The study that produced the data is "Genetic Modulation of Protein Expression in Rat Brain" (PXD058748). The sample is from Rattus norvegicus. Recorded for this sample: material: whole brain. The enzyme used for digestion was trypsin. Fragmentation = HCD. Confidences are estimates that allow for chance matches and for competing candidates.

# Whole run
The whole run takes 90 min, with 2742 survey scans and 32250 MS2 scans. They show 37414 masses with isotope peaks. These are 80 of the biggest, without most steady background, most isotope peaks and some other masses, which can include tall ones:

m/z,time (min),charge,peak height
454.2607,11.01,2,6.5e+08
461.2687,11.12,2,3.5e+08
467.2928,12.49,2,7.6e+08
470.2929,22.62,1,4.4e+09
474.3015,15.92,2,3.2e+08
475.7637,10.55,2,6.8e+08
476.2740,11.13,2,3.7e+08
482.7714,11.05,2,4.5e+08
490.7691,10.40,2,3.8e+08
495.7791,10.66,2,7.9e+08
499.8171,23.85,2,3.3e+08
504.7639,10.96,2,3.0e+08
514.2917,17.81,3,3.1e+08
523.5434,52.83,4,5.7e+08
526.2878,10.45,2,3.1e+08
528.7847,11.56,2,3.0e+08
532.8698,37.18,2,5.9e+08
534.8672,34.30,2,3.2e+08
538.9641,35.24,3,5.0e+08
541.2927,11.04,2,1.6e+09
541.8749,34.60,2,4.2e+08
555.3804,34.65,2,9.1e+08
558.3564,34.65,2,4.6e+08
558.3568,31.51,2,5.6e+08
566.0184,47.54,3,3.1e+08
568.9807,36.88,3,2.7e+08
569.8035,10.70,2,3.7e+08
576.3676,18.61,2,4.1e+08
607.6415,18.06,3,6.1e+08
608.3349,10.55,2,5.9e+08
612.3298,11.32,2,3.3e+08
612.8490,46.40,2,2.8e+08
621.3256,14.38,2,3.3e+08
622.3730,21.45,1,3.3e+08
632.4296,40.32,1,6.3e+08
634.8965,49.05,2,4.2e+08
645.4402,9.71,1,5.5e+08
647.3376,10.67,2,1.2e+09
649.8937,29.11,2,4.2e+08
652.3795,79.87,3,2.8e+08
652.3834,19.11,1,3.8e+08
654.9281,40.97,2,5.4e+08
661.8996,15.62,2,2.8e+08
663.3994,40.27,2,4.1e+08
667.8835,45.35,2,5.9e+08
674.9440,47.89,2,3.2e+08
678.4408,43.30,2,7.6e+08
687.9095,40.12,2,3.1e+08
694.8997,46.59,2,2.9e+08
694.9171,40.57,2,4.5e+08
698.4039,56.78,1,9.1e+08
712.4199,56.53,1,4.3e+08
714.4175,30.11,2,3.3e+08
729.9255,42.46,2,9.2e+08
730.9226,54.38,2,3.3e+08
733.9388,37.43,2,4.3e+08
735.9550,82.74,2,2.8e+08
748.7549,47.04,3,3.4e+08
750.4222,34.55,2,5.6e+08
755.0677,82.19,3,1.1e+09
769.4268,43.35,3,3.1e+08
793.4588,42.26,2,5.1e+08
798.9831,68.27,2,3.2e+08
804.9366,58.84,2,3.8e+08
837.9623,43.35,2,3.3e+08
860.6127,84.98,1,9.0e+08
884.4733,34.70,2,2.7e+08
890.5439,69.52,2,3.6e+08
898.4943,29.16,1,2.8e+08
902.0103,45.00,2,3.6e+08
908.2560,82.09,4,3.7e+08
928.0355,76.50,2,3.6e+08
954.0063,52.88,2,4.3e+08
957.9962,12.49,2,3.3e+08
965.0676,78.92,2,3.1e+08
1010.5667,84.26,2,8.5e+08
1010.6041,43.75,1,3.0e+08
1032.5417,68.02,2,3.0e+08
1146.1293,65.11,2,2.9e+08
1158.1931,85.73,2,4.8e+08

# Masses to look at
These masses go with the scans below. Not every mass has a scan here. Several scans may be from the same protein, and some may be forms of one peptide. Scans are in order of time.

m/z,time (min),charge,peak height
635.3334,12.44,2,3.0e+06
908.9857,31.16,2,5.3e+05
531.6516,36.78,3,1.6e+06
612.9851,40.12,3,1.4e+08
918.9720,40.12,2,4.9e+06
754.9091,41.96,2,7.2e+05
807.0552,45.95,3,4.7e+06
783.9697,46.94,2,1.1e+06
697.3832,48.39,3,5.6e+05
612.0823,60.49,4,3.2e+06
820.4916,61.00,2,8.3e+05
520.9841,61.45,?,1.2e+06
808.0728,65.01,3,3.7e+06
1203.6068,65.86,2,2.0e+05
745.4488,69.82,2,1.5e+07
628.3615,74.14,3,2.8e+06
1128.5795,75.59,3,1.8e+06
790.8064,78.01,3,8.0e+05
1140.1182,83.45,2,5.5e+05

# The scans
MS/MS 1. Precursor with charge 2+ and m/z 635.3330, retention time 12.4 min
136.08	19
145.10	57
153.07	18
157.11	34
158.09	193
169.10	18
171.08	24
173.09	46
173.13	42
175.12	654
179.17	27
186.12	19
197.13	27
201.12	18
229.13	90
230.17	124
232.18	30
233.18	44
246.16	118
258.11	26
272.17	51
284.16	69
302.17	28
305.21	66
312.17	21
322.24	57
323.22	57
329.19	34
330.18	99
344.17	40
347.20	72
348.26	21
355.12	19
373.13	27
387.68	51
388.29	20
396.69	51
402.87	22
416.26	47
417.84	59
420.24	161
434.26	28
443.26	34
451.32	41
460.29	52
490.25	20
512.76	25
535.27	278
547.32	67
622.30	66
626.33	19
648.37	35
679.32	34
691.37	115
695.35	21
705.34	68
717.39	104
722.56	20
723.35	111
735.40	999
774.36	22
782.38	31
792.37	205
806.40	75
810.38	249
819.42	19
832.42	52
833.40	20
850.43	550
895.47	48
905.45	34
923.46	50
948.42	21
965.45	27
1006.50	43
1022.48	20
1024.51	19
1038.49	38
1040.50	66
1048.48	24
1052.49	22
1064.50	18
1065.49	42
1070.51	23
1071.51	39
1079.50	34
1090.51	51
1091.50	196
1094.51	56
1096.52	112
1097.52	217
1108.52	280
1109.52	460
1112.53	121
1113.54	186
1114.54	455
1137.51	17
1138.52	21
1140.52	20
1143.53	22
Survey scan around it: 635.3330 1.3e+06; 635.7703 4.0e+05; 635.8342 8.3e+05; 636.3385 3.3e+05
Candidates, best first:
1) (tmtpro)-DDSTSLTAR [high]
Protein: Myomegalin (Pde4dip, Q9WUJ3)
Explained peaks:
internal TA-CO 145.10
y1-H2O+ 157.11
y1-NH3+ 158.09
internal TA 173.09
internal SL-CO 173.13
y1+ 175.12
internal SL 201.12
y2-NH3+ 229.13
y2+ 246.16
internal TSL-H2O 284.16
internal TSL 302.17
cleaved tag 305.21
y3-H2O+ 329.19
y3-NH3+ 330.18
y3+ 347.20
b1+ 420.24
y4-NH3+ 443.26
y4+ 460.29
b2+ 535.27
y5+ 547.32
b3+ 622.30
parent-H2O++ 626.33
y6+ 648.37
a4+ 695.35
b4-H2O+ 705.34
y7-H2O+ 717.39
b4+ 723.35
y7+ 735.40
a5+ 782.38
b5-H2O+ 792.37
b5+ 810.38
y8-H2O+ 832.42
y8-NH3+ 833.40
y8+ 850.43
a6+ 895.47
b6-H2O+ 905.45
b6+ 923.46
b7-H2O+ 1006.50
b7+ 1024.51

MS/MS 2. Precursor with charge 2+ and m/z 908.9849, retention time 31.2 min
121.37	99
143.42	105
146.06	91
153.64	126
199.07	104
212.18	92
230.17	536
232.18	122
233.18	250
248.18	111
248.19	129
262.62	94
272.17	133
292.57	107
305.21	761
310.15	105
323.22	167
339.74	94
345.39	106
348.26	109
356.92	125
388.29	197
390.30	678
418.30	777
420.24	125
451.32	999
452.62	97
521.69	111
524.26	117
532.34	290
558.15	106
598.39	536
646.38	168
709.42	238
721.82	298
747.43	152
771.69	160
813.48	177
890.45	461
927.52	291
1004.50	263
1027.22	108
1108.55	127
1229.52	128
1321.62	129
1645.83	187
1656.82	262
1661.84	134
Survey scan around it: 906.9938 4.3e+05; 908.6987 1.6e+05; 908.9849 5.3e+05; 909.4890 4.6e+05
Candidates, best first:
1) (tmtpro)-INNEDNSQFK(tmtpro) [high]
Protein: Tousled-like kinase 1 (Tlk1, A0A096MJL4)
Explained peaks:
cleaved tag 305.21
a1+ 390.30
b1+ 418.30
y1+ 451.32
b2+ 532.34
y2+ 598.39
b3+ 646.38
y3-NH3+ 709.42
y4+ 813.48
b5+ 890.45
y5+ 927.52
b6+ 1004.50

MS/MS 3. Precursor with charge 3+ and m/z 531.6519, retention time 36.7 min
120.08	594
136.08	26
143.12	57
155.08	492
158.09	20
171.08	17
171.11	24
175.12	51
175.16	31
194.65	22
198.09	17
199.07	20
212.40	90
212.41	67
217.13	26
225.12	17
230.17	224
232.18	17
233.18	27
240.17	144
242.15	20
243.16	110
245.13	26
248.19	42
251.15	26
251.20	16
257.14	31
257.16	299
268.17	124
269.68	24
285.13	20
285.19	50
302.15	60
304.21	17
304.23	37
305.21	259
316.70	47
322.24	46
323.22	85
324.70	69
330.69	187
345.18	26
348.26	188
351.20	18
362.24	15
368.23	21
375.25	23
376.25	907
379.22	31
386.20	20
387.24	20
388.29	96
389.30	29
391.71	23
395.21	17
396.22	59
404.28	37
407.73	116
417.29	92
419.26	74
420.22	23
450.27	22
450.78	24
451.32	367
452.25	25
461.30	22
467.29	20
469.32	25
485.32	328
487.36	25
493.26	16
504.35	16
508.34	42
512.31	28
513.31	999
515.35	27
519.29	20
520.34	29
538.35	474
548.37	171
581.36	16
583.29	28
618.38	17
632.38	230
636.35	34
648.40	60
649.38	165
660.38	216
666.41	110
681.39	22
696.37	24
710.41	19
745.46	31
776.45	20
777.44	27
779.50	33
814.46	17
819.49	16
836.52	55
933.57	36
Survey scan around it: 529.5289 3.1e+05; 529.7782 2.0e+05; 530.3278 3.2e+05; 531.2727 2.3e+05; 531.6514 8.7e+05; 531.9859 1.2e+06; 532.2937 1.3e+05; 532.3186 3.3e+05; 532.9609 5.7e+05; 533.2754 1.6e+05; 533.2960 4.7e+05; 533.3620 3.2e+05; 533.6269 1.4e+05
Candidates, best first:
1) (tmtpro)-AHFPGLQSK(tmtpro) [high]
Protein: SRC kinase signaling inhibitor 1 (Srcin1, Q9QXY2)
Explained peaks:
imm(F) 120.08
internal GL-CO 143.12
internal PG 155.08
internal GL 171.11
internal FP-CO 217.13
internal LQ 242.15
internal FP 245.13
internal HF-CO 257.14
b2++ 257.16
internal PGL 268.17
y2++ 269.68
internal HF 285.13
internal FPG 302.15
cleaved tag 305.21
y3-H2O++ 324.70
b3++ 330.69
a1+ 348.26
b1+ 376.25
b4++ 379.22
internal GLQS 386.20
internal PGLQ 396.22
b5++ 407.73
y1+ 451.32
y6++ 467.29
a2+ 485.32
b2+ 513.31
b7-H2O++ 519.29
y2-H2O+ 520.34
y2+ 538.35
a3+ 632.38
y3-H2O+ 648.40
y3-NH3+ 649.38
b3+ 660.38
y3+ 666.41
y4+ 779.50
b5+ 814.46
y5-NH3+ 819.49
y5+ 836.52
y6+ 933.57

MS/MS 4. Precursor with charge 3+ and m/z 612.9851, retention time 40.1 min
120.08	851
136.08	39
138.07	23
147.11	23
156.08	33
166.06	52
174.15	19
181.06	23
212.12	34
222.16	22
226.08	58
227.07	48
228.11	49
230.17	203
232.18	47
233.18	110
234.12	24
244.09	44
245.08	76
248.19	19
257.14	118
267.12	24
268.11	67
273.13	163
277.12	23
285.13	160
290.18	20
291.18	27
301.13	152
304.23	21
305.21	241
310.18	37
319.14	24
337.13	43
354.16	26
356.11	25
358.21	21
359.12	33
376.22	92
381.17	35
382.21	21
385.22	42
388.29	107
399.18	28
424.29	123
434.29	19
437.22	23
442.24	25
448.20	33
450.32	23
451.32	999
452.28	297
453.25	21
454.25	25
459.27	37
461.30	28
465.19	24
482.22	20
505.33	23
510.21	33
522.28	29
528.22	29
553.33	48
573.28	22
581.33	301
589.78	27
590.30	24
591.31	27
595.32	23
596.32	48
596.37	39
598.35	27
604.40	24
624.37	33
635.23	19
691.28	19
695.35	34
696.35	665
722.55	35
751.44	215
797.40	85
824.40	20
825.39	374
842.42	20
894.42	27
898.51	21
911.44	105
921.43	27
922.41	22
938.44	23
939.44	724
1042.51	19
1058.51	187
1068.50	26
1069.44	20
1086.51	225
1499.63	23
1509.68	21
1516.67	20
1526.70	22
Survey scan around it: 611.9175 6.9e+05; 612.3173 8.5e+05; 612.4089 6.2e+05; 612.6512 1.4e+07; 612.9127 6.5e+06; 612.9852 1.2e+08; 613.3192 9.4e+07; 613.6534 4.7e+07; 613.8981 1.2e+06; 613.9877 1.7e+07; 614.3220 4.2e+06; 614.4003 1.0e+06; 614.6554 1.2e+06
Candidates, best first:
1) (tmtpro)-FEDENFHYK(tmtpro) [high]
Protein: Peptidyl-prolyl cis-trans isomerase D (Ppid, Q6DGG0)
Explained peaks:
imm(F) 120.08
imm(Y) 136.08
internal EN-H2O 226.08
internal ED-H2O 227.07
internal EN 244.09
internal ED 245.08
internal FH-CO 257.14
internal HY-CO 273.13
internal FH 285.13
internal HY 301.13
cleaved tag 305.21
internal DEN 359.12
y3++ 376.22
internal NFH 399.18
a1+ 424.29
y1-NH3+ 434.29
internal FHY 448.20
y1+ 451.32
b1+ 452.28
internal ENFH 528.22
a2+ 553.33
b2+ 581.33
y2-H2O+ 596.37
b3+ 696.35
y3+ 751.44
a4+ 797.40
b4+ 825.39
y4+ 898.51
a5+ 911.44
b5-H2O+ 921.43
b5-NH3+ 922.41
b5+ 939.44
a6+ 1058.51
b6-H2O+ 1068.50
b6+ 1086.51

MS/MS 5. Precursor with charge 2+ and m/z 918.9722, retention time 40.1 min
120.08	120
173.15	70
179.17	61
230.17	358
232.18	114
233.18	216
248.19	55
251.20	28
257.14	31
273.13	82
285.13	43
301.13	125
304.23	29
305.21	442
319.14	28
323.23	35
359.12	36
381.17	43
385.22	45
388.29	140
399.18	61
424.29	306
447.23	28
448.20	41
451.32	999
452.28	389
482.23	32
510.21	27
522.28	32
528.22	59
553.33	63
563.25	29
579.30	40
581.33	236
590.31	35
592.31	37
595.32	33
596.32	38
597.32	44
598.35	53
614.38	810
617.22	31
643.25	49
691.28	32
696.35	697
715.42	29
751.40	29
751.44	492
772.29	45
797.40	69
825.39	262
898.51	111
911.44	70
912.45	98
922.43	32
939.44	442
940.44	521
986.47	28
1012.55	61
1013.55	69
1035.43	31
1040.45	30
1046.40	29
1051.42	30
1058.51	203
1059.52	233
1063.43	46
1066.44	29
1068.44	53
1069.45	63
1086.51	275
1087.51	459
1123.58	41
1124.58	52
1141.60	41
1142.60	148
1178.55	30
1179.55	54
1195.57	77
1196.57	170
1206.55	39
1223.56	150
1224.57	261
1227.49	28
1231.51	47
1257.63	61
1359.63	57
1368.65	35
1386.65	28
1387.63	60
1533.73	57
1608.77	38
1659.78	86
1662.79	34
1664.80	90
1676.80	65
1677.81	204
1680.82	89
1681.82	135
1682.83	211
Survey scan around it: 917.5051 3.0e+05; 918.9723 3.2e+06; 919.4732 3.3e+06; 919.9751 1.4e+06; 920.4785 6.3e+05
The same neutral mass as scan 4, at another charge and at about the same time. The peaks in common include that scan's b2+, b3+, b4+, b5+, b6+, y1+, y3+ and y4+.
Candidates, best first:
1) (tmtpro)-FEDENFHYK(tmtpro) [high]
Protein: Peptidyl-prolyl cis-trans isomerase D (Ppid, Q6DGG0)
Explained peaks:
imm(F) 120.08
internal FH-CO 257.14
internal HY-CO 273.13
internal FH 285.13
internal HY 301.13
cleaved tag 305.21
internal DEN 359.12
internal NFH 399.18
a1+ 424.29
internal FHY 448.20
y1+ 451.32
b1+ 452.28
internal ENFH 528.22
a2+ 553.33
b2+ 581.33
y2+ 614.38
b3+ 696.35
y3+ 751.44
a4+ 797.40
b4+ 825.39
y4+ 898.51
a5+ 911.44
b5+ 939.44
b5+ iso1 940.44
y5+ 1012.55
y5+ iso1 1013.55
a6+ 1058.51
a6+ iso1 1059.52
b6+ 1086.51
y6-H2O+ 1123.58
y6-H2O+ iso1 1124.58
y6+ 1141.60
a7+ 1195.57
b7+ 1223.56

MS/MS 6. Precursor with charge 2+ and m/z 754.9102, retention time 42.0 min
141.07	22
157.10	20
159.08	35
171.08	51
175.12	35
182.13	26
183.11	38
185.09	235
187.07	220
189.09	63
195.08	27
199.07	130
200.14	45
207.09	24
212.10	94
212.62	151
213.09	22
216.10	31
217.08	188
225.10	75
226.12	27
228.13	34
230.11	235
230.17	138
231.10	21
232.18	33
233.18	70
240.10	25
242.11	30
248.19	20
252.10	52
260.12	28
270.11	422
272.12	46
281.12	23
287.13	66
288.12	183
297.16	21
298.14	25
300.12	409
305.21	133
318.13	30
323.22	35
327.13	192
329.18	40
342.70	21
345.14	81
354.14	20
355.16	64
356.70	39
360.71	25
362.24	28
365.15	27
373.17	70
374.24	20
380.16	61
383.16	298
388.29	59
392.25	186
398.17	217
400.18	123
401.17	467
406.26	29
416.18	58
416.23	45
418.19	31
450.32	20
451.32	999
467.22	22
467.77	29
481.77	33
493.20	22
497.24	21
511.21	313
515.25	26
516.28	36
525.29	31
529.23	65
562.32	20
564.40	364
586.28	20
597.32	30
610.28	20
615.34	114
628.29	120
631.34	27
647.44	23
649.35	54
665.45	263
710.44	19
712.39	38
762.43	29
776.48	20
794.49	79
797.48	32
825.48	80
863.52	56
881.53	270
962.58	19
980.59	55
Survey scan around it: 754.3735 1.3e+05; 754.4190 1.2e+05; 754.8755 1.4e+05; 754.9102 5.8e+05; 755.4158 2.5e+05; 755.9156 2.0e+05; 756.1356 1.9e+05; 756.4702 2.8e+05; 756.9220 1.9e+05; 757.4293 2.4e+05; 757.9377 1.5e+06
Candidates, best first:
1) (ac)-AADTQVSETLK(tmtpro) [high]
Protein: Stalled ribosome sensor GCN1 (Gcn1, F1LRI5)
Explained peaks:
a2+ 157.10
internal AD-CO 159.08
b2+ 185.09
internal AD 187.07
internal DT-CO 189.09
internal DT-H2O 199.07
internal QV-CO 200.14
internal TQ-H2O 212.10
internal ET-H2O 213.09
internal DT 217.08
internal QV 228.13
internal TQ 230.11
internal ET 231.10
internal ADT-H2O 270.11
a3+ 272.12
internal ADT 288.12
b3+ 300.12
cleaved tag 305.21
internal SET 318.13
internal DTQ-H2O 327.13
internal TQV 329.18
internal DTQ 345.14
a4+ 373.17
b4-H2O+ 383.16
b4+ 401.17
internal ADTQ 416.18
y1+ 451.32
b5-H2O+ 511.21
b5+ 529.23
y2+ 564.40
b6-H2O+ 610.28
b6+ 628.29
y3-H2O+ 647.44
y3+ 665.45
y4-H2O+ 776.48
y4+ 794.49
y5-H2O+ 863.52
y5+ 881.53
y6-H2O+ 962.58
y6+ 980.59

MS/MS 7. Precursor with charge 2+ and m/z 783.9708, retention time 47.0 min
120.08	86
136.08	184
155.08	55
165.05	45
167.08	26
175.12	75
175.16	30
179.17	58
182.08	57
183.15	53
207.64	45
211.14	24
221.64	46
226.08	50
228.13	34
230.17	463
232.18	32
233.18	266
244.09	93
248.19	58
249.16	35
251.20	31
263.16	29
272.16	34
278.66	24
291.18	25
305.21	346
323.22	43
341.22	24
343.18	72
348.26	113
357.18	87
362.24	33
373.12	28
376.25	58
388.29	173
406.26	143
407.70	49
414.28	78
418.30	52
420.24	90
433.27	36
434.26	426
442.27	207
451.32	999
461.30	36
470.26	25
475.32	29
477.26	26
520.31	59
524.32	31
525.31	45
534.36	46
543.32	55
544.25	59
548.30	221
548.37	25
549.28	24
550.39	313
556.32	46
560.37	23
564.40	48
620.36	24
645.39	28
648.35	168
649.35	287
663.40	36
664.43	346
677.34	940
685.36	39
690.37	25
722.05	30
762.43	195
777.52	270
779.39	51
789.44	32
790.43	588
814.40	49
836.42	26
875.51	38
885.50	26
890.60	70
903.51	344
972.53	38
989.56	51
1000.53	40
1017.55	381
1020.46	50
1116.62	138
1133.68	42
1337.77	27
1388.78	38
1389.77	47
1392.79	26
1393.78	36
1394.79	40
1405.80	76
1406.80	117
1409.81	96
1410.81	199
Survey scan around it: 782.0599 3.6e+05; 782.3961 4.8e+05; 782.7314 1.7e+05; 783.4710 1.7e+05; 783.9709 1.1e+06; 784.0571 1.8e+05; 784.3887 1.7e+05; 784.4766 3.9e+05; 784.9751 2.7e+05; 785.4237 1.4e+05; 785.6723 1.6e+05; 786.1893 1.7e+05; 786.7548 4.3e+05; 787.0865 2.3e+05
Candidates, best first:
1) (tmtpro)-ENEILNVK(tmtpro) [fairly high]
Protein: Coiled-coil domain-containing protein 141 (Ccdc141, D3ZEY0)
Explained peaks:
internal NE-H2O 226.08
internal LN 228.13
internal NE 244.09
cleaved tag 305.21
internal ILN 341.22
internal NEI 357.18
a1+ 406.26
b1+ 434.26
y1+ 451.32
internal NEIL 470.26
a2+ 520.31
b2+ 548.30
y2+ 550.39
a3+ 649.35
y3+ 664.43
b3+ 677.34
a4+ 762.43
y4+ 777.52
b4+ 790.43
a5+ 875.51
b5-H2O+ 885.50
y5+ 890.60
b5+ 903.51
a6+ 989.56
b6-NH3+ 1000.53
b6+ 1017.55
b7+ 1116.62
y7+ 1133.68

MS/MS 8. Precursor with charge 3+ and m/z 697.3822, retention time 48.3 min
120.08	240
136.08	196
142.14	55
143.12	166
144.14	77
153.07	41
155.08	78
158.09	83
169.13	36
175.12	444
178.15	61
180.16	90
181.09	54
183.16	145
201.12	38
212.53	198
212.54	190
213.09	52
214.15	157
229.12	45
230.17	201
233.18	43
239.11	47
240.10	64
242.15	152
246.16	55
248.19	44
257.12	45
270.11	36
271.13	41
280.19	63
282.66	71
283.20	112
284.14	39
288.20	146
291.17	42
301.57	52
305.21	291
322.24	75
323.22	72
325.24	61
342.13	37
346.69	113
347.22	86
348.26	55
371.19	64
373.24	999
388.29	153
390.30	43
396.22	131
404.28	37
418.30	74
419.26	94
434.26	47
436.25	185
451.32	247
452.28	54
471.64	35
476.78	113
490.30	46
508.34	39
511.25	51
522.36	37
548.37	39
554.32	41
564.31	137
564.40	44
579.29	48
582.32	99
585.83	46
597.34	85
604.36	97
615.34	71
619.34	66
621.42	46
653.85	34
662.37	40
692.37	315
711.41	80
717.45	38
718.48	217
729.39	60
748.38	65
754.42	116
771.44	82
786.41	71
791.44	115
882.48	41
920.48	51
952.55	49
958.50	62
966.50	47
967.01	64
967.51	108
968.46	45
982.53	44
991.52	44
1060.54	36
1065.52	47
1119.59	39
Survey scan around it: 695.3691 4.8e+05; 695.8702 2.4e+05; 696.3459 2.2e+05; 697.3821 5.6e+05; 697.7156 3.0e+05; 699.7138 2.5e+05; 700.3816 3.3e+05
Candidates, best first:
1) (tmtpro)-MQQVEASLQPETLRR [high]
Protein: Serine protease inhibitor A3N (Serpina3n, P09006)
Explained peaks:
y1-NH3+ 158.09
y1+ 175.12
cleaved tag 305.21
b1+ 436.25
b2+ 564.31
y10++ 585.83
b3+ 692.37
y6-NH3+ 754.42
y6+ 771.44
b4+ 791.44
y7-NH3+ 882.48
b5+ 920.48
b6+ 991.52
b7-H2O+ 1060.54

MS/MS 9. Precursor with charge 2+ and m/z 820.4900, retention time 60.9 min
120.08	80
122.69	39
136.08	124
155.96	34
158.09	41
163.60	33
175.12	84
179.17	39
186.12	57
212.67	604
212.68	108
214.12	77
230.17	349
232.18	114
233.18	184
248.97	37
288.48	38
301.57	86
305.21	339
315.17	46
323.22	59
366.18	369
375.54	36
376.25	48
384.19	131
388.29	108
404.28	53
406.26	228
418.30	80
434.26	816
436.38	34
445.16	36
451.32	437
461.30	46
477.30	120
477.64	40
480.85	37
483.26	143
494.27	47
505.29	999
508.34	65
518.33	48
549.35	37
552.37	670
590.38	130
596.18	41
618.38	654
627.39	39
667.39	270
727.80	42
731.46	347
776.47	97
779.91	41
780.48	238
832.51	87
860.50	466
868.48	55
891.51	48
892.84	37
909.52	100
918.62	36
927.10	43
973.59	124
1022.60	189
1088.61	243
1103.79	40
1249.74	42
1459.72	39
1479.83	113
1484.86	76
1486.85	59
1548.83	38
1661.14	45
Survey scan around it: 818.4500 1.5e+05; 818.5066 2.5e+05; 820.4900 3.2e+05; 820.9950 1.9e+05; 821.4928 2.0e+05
Candidates, best first:
1) (tmtpro)-EAILELDTK(tmtpro) [high]
Protein: a variant or close relative of Stalled ribosome sensor GCN1 (Gcn1, F1LRI5)
Explained peaks:
cleaved tag 305.21
a1+ 406.26
b1+ 434.26
y1+ 451.32
a2+ 477.30
b2+ 505.29
y2+ 552.37
a3+ 590.38
b3+ 618.38
y3+ 667.39
b4+ 731.46
y4+ 780.48
a5+ 832.51
b5+ 860.50
y5-H2O+ 891.51
y5+ 909.52
b6+ 973.59
y6+ 1022.60
b7+ 1088.61

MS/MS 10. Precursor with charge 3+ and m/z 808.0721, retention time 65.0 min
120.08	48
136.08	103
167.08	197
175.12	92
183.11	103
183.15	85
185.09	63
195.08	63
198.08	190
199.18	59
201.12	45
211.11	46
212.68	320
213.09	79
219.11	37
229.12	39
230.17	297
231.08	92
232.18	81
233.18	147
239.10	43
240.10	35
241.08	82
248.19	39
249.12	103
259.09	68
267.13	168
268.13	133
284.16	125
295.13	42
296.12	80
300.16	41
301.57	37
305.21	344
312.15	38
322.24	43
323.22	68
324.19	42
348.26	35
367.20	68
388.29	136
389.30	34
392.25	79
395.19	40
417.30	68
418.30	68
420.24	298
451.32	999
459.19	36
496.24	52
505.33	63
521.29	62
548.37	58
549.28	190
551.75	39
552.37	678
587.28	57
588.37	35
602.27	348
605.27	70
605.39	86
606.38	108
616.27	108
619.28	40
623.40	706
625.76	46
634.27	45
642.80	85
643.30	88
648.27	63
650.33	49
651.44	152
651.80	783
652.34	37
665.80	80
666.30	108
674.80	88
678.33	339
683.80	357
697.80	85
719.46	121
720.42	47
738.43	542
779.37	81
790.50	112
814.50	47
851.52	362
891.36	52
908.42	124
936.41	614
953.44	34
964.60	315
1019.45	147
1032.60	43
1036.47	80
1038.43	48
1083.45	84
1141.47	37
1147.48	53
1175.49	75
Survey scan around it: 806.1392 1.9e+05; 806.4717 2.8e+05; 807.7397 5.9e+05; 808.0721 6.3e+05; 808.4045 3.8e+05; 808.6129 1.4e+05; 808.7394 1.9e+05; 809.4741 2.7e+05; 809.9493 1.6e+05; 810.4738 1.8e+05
Candidates, best first:
1) (tmtpro)-DEEEEM(ox)M(ox)EVLLDATK(tmtpro) [fairly high]
Protein: Tenascin-R (Tnr, Q05546)
Explained peaks:
internal EV-CO 201.12
internal EV-H2O 211.11
internal EV 229.12
internal EE-H2O 241.08
internal EE 259.09
internal LDA 300.16
cleaved tag 305.21
a1+ 392.25
b1+ 420.24
y1+ 451.32
a2+ 521.29
b2+ 549.28
y2+ 552.37
y3-H2O+ 605.39
y3-NH3+ 606.38
y3+ 623.40
a3+ 650.33
b3+ 678.33
y4-H2O+ 720.42
y4+ 738.43
y5+ 851.52
a5+ 908.42
b5+ 936.41
y6+ 964.60
b6-CH4SO+ 1019.45
b6+ 1083.45

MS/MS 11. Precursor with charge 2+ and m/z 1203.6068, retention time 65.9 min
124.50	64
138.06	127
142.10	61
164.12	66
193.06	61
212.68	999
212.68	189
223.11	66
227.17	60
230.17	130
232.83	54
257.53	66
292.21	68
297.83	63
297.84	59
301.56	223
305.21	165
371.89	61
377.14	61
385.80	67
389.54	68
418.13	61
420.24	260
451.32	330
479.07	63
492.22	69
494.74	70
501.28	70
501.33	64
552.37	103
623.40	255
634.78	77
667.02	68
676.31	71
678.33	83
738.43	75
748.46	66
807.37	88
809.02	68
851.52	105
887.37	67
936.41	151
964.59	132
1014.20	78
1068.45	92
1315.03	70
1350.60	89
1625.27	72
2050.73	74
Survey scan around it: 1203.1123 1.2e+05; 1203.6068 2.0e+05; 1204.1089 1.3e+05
Compared with scan 10, the neutral mass is about 16.00 Da lighter. The peaks in common include that scan's b3+, b5+, y1+, y2+, y3+, y4+, y5+ and y6+.
Candidates, best first:
1) (tmtpro)-DEEEEMM(ox)EVLLDATK(tmtpro) [low]
2) (tmtpro)-DEEEEM(ox)MEVLLDATK(tmtpro) [low]
Protein: Tenascin-R (Tnr, Q05546)
Explained peaks (best match):
cleaved tag 305.21
b1+ 420.24
y1+ 451.32
y2+ 552.37
y3+ 623.40
b3+ 678.33
y4+ 738.43
b4+ 807.37
y5+ 851.52
b5+ 936.41
y6+ 964.59

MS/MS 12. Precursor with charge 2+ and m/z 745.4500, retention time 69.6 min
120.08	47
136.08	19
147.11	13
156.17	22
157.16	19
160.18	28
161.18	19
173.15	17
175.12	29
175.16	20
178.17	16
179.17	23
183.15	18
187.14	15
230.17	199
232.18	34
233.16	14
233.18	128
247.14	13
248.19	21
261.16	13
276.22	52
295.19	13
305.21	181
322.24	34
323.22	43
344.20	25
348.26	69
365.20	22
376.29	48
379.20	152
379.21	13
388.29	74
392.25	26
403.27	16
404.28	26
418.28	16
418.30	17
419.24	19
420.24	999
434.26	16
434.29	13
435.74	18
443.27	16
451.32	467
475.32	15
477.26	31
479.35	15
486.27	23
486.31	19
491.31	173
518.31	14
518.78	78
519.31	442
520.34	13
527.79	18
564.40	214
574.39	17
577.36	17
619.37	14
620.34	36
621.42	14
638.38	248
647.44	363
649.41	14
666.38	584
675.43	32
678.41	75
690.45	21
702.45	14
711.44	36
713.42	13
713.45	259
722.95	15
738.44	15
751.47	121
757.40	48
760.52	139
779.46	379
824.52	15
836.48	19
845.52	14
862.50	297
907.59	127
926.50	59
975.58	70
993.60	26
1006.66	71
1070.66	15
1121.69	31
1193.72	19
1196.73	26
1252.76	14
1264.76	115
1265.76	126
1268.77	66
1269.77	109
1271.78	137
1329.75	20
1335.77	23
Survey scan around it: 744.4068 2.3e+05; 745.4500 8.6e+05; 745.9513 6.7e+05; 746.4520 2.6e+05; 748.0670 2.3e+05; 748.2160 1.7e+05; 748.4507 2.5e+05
Candidates, best first:
1) (tmtpro)-DVFLM(ox)LK(tmtpro) [high]
Protein: Kinesin-like protein KIF2A (Kif2a, Q9WV63)
Explained peaks:
imm(F) 120.08
internal FL-CO 233.16
internal VF 247.14
internal FL 261.16
cleaved tag 305.21
a1+ 392.25
b1+ 420.24
y1-NH3+ 434.29
y1+ 451.32
a2+ 491.31
b2+ 519.31
y2+ 564.40
a3+ 638.38
y3-CH4SO+ 647.44
b3+ 666.38
y3+ 711.44
parent-CH4SO++ 713.45
a4+ 751.47
y4-CH4SO+ 760.52
b4+ 779.46
y4+ 824.52
b5-CH4SO+ 862.50
y5-CH4SO+ 907.59
b5+ 926.50
b6-CH4SO+ 975.58
y6-CH4SO+ 1006.66
y6+ 1070.66

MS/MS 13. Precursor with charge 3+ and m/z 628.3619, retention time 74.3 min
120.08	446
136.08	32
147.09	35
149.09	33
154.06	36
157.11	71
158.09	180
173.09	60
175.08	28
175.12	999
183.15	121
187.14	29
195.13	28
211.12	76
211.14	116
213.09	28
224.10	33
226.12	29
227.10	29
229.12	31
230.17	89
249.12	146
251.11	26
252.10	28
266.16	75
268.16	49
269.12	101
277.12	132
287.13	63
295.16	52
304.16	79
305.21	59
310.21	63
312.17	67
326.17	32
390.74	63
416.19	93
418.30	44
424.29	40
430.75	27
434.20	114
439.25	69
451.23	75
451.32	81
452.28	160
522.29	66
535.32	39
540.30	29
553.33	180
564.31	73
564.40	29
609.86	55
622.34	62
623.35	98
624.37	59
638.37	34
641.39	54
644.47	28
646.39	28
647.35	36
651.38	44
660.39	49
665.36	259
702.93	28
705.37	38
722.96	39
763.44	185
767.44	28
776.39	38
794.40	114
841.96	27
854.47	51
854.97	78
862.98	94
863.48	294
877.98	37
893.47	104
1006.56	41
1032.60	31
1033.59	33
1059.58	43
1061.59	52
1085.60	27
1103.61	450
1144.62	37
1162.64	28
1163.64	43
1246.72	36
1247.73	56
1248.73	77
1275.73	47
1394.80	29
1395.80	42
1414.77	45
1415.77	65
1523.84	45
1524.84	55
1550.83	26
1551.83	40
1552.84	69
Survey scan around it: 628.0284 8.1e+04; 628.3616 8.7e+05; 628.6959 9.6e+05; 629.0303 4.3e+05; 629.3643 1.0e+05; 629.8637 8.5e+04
Candidates, best first:
1) (tmtpro)-FTARPLVETIFER [high]
Protein: Kinesin-like protein KIF2A (Kif2a, Q9WV63)
Explained peaks:
imm(F) 120.08
y1-H2O+ 157.11
y1-NH3+ 158.09
internal TA 173.09
y1+ 175.12
internal PL-CO 183.15
internal PL 211.14
y3++ 226.12
internal VE 229.12
internal FE-CO 249.12
internal FE 277.12
y2-NH3+ 287.13
y2+ 304.16
cleaved tag 305.21
internal PLV 310.21
b4++ 390.74
a1+ 424.29
b5-NH3++ 430.75
y3-NH3+ 434.20
internal PLVE 439.25
y3+ 451.23
b1+ 452.28
b2-H2O+ 535.32
internal PLVET 540.30
b2+ 553.33
y4+ 564.31
b8++ 609.86
b3+ 624.37
y5-H2O+ 647.35
b9-H2O++ 651.38
b9++ 660.39
y5+ 665.36
b4-NH3+ 763.44
y6-H2O+ 776.39
y6+ 794.40
y7+ 893.47
y8+ 1006.56
y9-H2O+ 1085.60
y9+ 1103.61
y12-NH3+ 1414.77
y12-NH3+ iso1 1415.77

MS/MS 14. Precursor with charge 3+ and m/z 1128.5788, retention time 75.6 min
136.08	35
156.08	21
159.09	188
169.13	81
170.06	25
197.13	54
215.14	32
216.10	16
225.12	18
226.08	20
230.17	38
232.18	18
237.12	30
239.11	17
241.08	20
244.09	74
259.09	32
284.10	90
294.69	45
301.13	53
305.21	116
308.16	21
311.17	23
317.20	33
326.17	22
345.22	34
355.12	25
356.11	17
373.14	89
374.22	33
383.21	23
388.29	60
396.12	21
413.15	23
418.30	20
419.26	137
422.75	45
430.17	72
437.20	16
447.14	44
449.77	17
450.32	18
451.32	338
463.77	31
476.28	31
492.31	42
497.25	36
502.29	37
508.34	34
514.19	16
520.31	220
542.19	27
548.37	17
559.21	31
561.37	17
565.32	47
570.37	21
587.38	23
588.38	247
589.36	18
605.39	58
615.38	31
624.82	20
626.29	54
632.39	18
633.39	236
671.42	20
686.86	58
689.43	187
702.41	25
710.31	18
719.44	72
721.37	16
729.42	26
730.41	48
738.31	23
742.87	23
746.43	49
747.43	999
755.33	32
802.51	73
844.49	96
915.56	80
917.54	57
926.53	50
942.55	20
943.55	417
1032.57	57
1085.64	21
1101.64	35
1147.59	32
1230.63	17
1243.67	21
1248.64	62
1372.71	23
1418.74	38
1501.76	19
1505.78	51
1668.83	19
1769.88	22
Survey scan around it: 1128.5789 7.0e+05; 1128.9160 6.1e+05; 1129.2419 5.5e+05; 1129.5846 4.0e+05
Candidates, best first:
1) (tmtpro)-NTLNPVWNEELTYSGITDDDITHK(tmtpro) [high]
Protein: Double C2-like domain-containing protein alpha (Doc2a, P70611)
Explained peaks:
imm(Y) 136.08
imm(W) 159.09
internal PV-CO 169.13
internal PV 197.13
internal TL 215.14
internal NE-CO 216.10
internal NE-H2O 226.08
internal TH 239.11
internal EE-H2O 241.08
internal NE 244.09
internal EE 259.09
y2++ 294.69
internal WN 301.13
cleaved tag 305.21
internal NPV 311.17
y3++ 345.22
internal NEE-H2O 355.12
internal NEE 373.14
internal PVW 383.21
b1+ 419.26
internal WNE 430.17
internal TDDD 447.14
y1+ 451.32
a2+ 492.31
internal NPVW 497.25
b2-H2O+ 502.29
b2+ 520.31
internal WNEE 559.21
y2-H2O+ 570.37
y2+ 588.38
a3+ 605.39
b3-H2O+ 615.38
y8++ 624.82
internal PVWNE 626.29
b3+ 633.39
y3-H2O+ 671.42
y3+ 689.43
a4+ 719.44
b4-H2O+ 729.42
b4-NH3+ 730.41
b4+ 747.43
internal PVWNEE 755.33
y4+ 802.51
b5+ 844.49
a6+ 915.56
y5+ 917.54
b6-NH3+ 926.53
b6+ 943.55
y6+ 1032.57
y7+ 1147.59
y8-H2O+ 1230.63
b8+ 1243.67
y8+ 1248.64
b9+ 1372.71
y10+ 1418.74
b10+ 1501.76
y11+ 1505.78
y12+ 1668.83
y13+ 1769.88

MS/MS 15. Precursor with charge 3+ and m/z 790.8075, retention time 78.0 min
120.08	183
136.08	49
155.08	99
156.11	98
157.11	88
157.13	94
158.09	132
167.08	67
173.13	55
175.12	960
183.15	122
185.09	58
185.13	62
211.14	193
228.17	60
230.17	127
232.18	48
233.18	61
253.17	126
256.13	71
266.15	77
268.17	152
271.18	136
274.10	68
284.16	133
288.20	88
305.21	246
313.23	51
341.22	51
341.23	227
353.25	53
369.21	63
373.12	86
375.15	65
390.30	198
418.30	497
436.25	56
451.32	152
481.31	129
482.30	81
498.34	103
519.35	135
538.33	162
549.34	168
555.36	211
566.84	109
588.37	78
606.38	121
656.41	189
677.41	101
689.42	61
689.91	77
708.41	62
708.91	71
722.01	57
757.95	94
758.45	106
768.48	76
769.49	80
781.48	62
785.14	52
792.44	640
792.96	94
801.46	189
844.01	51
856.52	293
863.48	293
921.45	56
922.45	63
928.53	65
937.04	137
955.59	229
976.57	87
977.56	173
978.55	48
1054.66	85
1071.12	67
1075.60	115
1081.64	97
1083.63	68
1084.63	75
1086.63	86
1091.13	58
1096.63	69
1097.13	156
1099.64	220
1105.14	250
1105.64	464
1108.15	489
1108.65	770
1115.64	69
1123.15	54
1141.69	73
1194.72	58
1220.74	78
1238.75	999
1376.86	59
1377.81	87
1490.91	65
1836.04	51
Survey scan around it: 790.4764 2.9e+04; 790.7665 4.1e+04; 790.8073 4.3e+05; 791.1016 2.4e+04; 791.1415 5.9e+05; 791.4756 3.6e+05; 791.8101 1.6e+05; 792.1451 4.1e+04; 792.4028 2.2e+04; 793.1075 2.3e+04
Candidates, best first:
1) (tmtpro)-LTSADALRPSVVSITGPLIR [high]
Protein: Stalled ribosome sensor GCN1 (Gcn1, F1LRI5)
Explained peaks:
internal GP 155.08
y1-H2O+ 157.11
internal AL-CO 157.13
y1-NH3+ 158.09
internal PS-H2O 167.08
y1+ 175.12
internal PL-CO 183.15
internal PS 185.09
internal AL 185.13
internal PL 211.14
internal TGP 256.13
internal PSV-H2O 266.15
internal GPL 268.17
y2-NH3+ 271.18
internal SAD 274.10
internal PSV 284.16
y2+ 288.20
cleaved tag 305.21
internal ALR 341.23
internal ITGP 369.21
internal TSAD 375.15
a1+ 390.30
b1+ 418.30
y4-NH3+ 481.31
y4+ 498.34
b2+ 519.35
y5-NH3+ 538.33
y5+ 555.36
b8++ 566.84
b3-H2O+ 588.37
b3+ 606.38
y6+ 656.41
b4+ 677.41
y13-NH3++ 689.42
y13-NH3++ iso1 689.91
b11++ 708.41
b11++ iso1 708.91
b12++ 757.95
b12++ iso1 758.45
y7+ 769.49
y15-NH3++ 781.48
parent-NH3+++ 785.14
b5+ 792.44
b13++ 801.46
y8+ 856.52
b6+ 863.48
b16-NH3++ 928.53
b16++ 937.04
y9+ 955.59
b7+ 976.57
y10+ 1054.66
b8-NH3+ 1115.64
y11+ 1141.69
y12-H2O+ 1220.74
y12+ 1238.75
y13-NH3+ 1377.81
y14-NH3+ 1490.91

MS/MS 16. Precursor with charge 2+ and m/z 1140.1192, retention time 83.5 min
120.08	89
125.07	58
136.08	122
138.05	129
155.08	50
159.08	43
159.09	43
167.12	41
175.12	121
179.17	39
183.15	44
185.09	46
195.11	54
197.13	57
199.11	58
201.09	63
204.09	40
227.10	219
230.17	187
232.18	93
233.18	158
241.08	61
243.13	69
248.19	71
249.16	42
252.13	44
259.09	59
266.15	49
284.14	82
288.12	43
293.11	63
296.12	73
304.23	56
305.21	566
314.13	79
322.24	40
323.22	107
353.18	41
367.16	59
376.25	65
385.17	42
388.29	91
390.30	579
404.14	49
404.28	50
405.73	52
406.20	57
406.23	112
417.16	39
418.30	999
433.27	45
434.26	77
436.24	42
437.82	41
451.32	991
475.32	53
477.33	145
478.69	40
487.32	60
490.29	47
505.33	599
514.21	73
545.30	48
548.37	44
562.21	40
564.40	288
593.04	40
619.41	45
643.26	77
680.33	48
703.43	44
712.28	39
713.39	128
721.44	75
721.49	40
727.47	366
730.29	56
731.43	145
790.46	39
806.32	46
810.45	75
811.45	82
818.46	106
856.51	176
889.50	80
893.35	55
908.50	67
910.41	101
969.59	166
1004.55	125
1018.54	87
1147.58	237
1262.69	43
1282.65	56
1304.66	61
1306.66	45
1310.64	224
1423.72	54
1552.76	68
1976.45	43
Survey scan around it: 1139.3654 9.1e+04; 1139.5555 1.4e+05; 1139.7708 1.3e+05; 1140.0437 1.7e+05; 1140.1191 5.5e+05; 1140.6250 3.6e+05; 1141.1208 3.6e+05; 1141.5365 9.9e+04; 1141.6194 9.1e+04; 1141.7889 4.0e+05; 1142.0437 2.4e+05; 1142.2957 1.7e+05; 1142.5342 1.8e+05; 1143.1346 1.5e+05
Candidates, best first:
1) (tmtpro)-LSPESAEEYIEYLK(tmtpro) [high]
Protein: Pre-mRNA-splicing factor SYF1 (Xab2, Q99PK0)
Explained peaks:
imm(Y) 136.08
internal SA 159.08
internal SP 185.09
internal PE-CO 199.11
internal AE 201.09
internal PE 227.10
internal EE-H2O 241.08
internal IE 243.13
internal EE 259.09
internal ESA 288.12
internal EY 293.11
internal SPE-H2O 296.12
cleaved tag 305.21
internal SPE 314.13
internal PESA 385.17
a1+ 390.30
internal EYI 406.20
internal ESAE 417.16
b1+ 418.30
y1+ 451.32
a2+ 477.33
b2-H2O+ 487.32
b2+ 505.33
internal PESAE 514.21
y2+ 564.40
internal PESAEE 643.26
a4+ 703.43
y3+ 727.47
b4+ 731.43
a5+ 790.46
b5+ 818.46
y4+ 856.51
b6+ 889.50
y5+ 969.59
b7+ 1018.54
b8+ 1147.58
a9+ 1282.65
b9+ 1310.64
b10+ 1423.72
b11+ 1552.76

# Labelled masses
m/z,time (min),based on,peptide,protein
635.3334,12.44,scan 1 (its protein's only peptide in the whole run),(tmtpro)-DDSTSLTAR,Pde4dip (rests on one peptide)
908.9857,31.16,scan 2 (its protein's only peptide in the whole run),(tmtpro)-INNEDNSQFK(tmtpro),Tlk1 (rests on one peptide)
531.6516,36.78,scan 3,(tmtpro)-AHFPGLQSK(tmtpro),Srcin1
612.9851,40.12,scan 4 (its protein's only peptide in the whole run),(tmtpro)-FEDENFHYK(tmtpro),Ppid (rests on one peptide)
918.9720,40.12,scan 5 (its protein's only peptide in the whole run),(tmtpro)-FEDENFHYK(tmtpro),Ppid (rests on one peptide)
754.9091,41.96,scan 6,(ac)-AADTQVSETLK(tmtpro),Gcn1
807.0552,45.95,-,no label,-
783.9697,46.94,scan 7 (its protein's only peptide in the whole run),(tmtpro)-ENEILNVK(tmtpro),Ccdc141 (rests on one peptide)
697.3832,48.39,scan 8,(tmtpro)-MQQVEASLQPETLRR,Serpina3n
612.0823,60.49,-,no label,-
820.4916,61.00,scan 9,(tmtpro)-EAILELDTK(tmtpro),a variant or close relative of Gcn1
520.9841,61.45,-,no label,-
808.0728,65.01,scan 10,(tmtpro)-DEEEEM(ox)M(ox)EVLLDATK(tmtpro),Tnr
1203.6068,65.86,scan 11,(tmtpro)-DEEEEMM(ox)EVLLDATK(tmtpro) (site uncertain),Tnr
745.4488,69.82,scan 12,(tmtpro)-DVFLM(ox)LK(tmtpro),Kif2a
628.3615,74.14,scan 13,(tmtpro)-FTARPLVETIFER,Kif2a
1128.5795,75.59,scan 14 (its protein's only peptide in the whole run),(tmtpro)-NTLNPVWNEELTYSGITDDDITHK(tmtpro),Doc2a (rests on one peptide)
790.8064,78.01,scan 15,(tmtpro)-LTSADALRPSVVSITGPLIR,Gcn1
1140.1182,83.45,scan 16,(tmtpro)-LSPESAEEYIEYLK(tmtpro),Xab2

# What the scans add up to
- Scans 6, 9 and 15: 3 peptides of Stalled ribosome sensor GCN1 (Gcn1, F1LRI5) or of its close relatives.
- Scans 12 and 13: 2 peptides of Kinesin-like protein KIF2A (Kif2a, Q9WV63). These scans cover residues 291-303 and 344-350 of its 705 residues.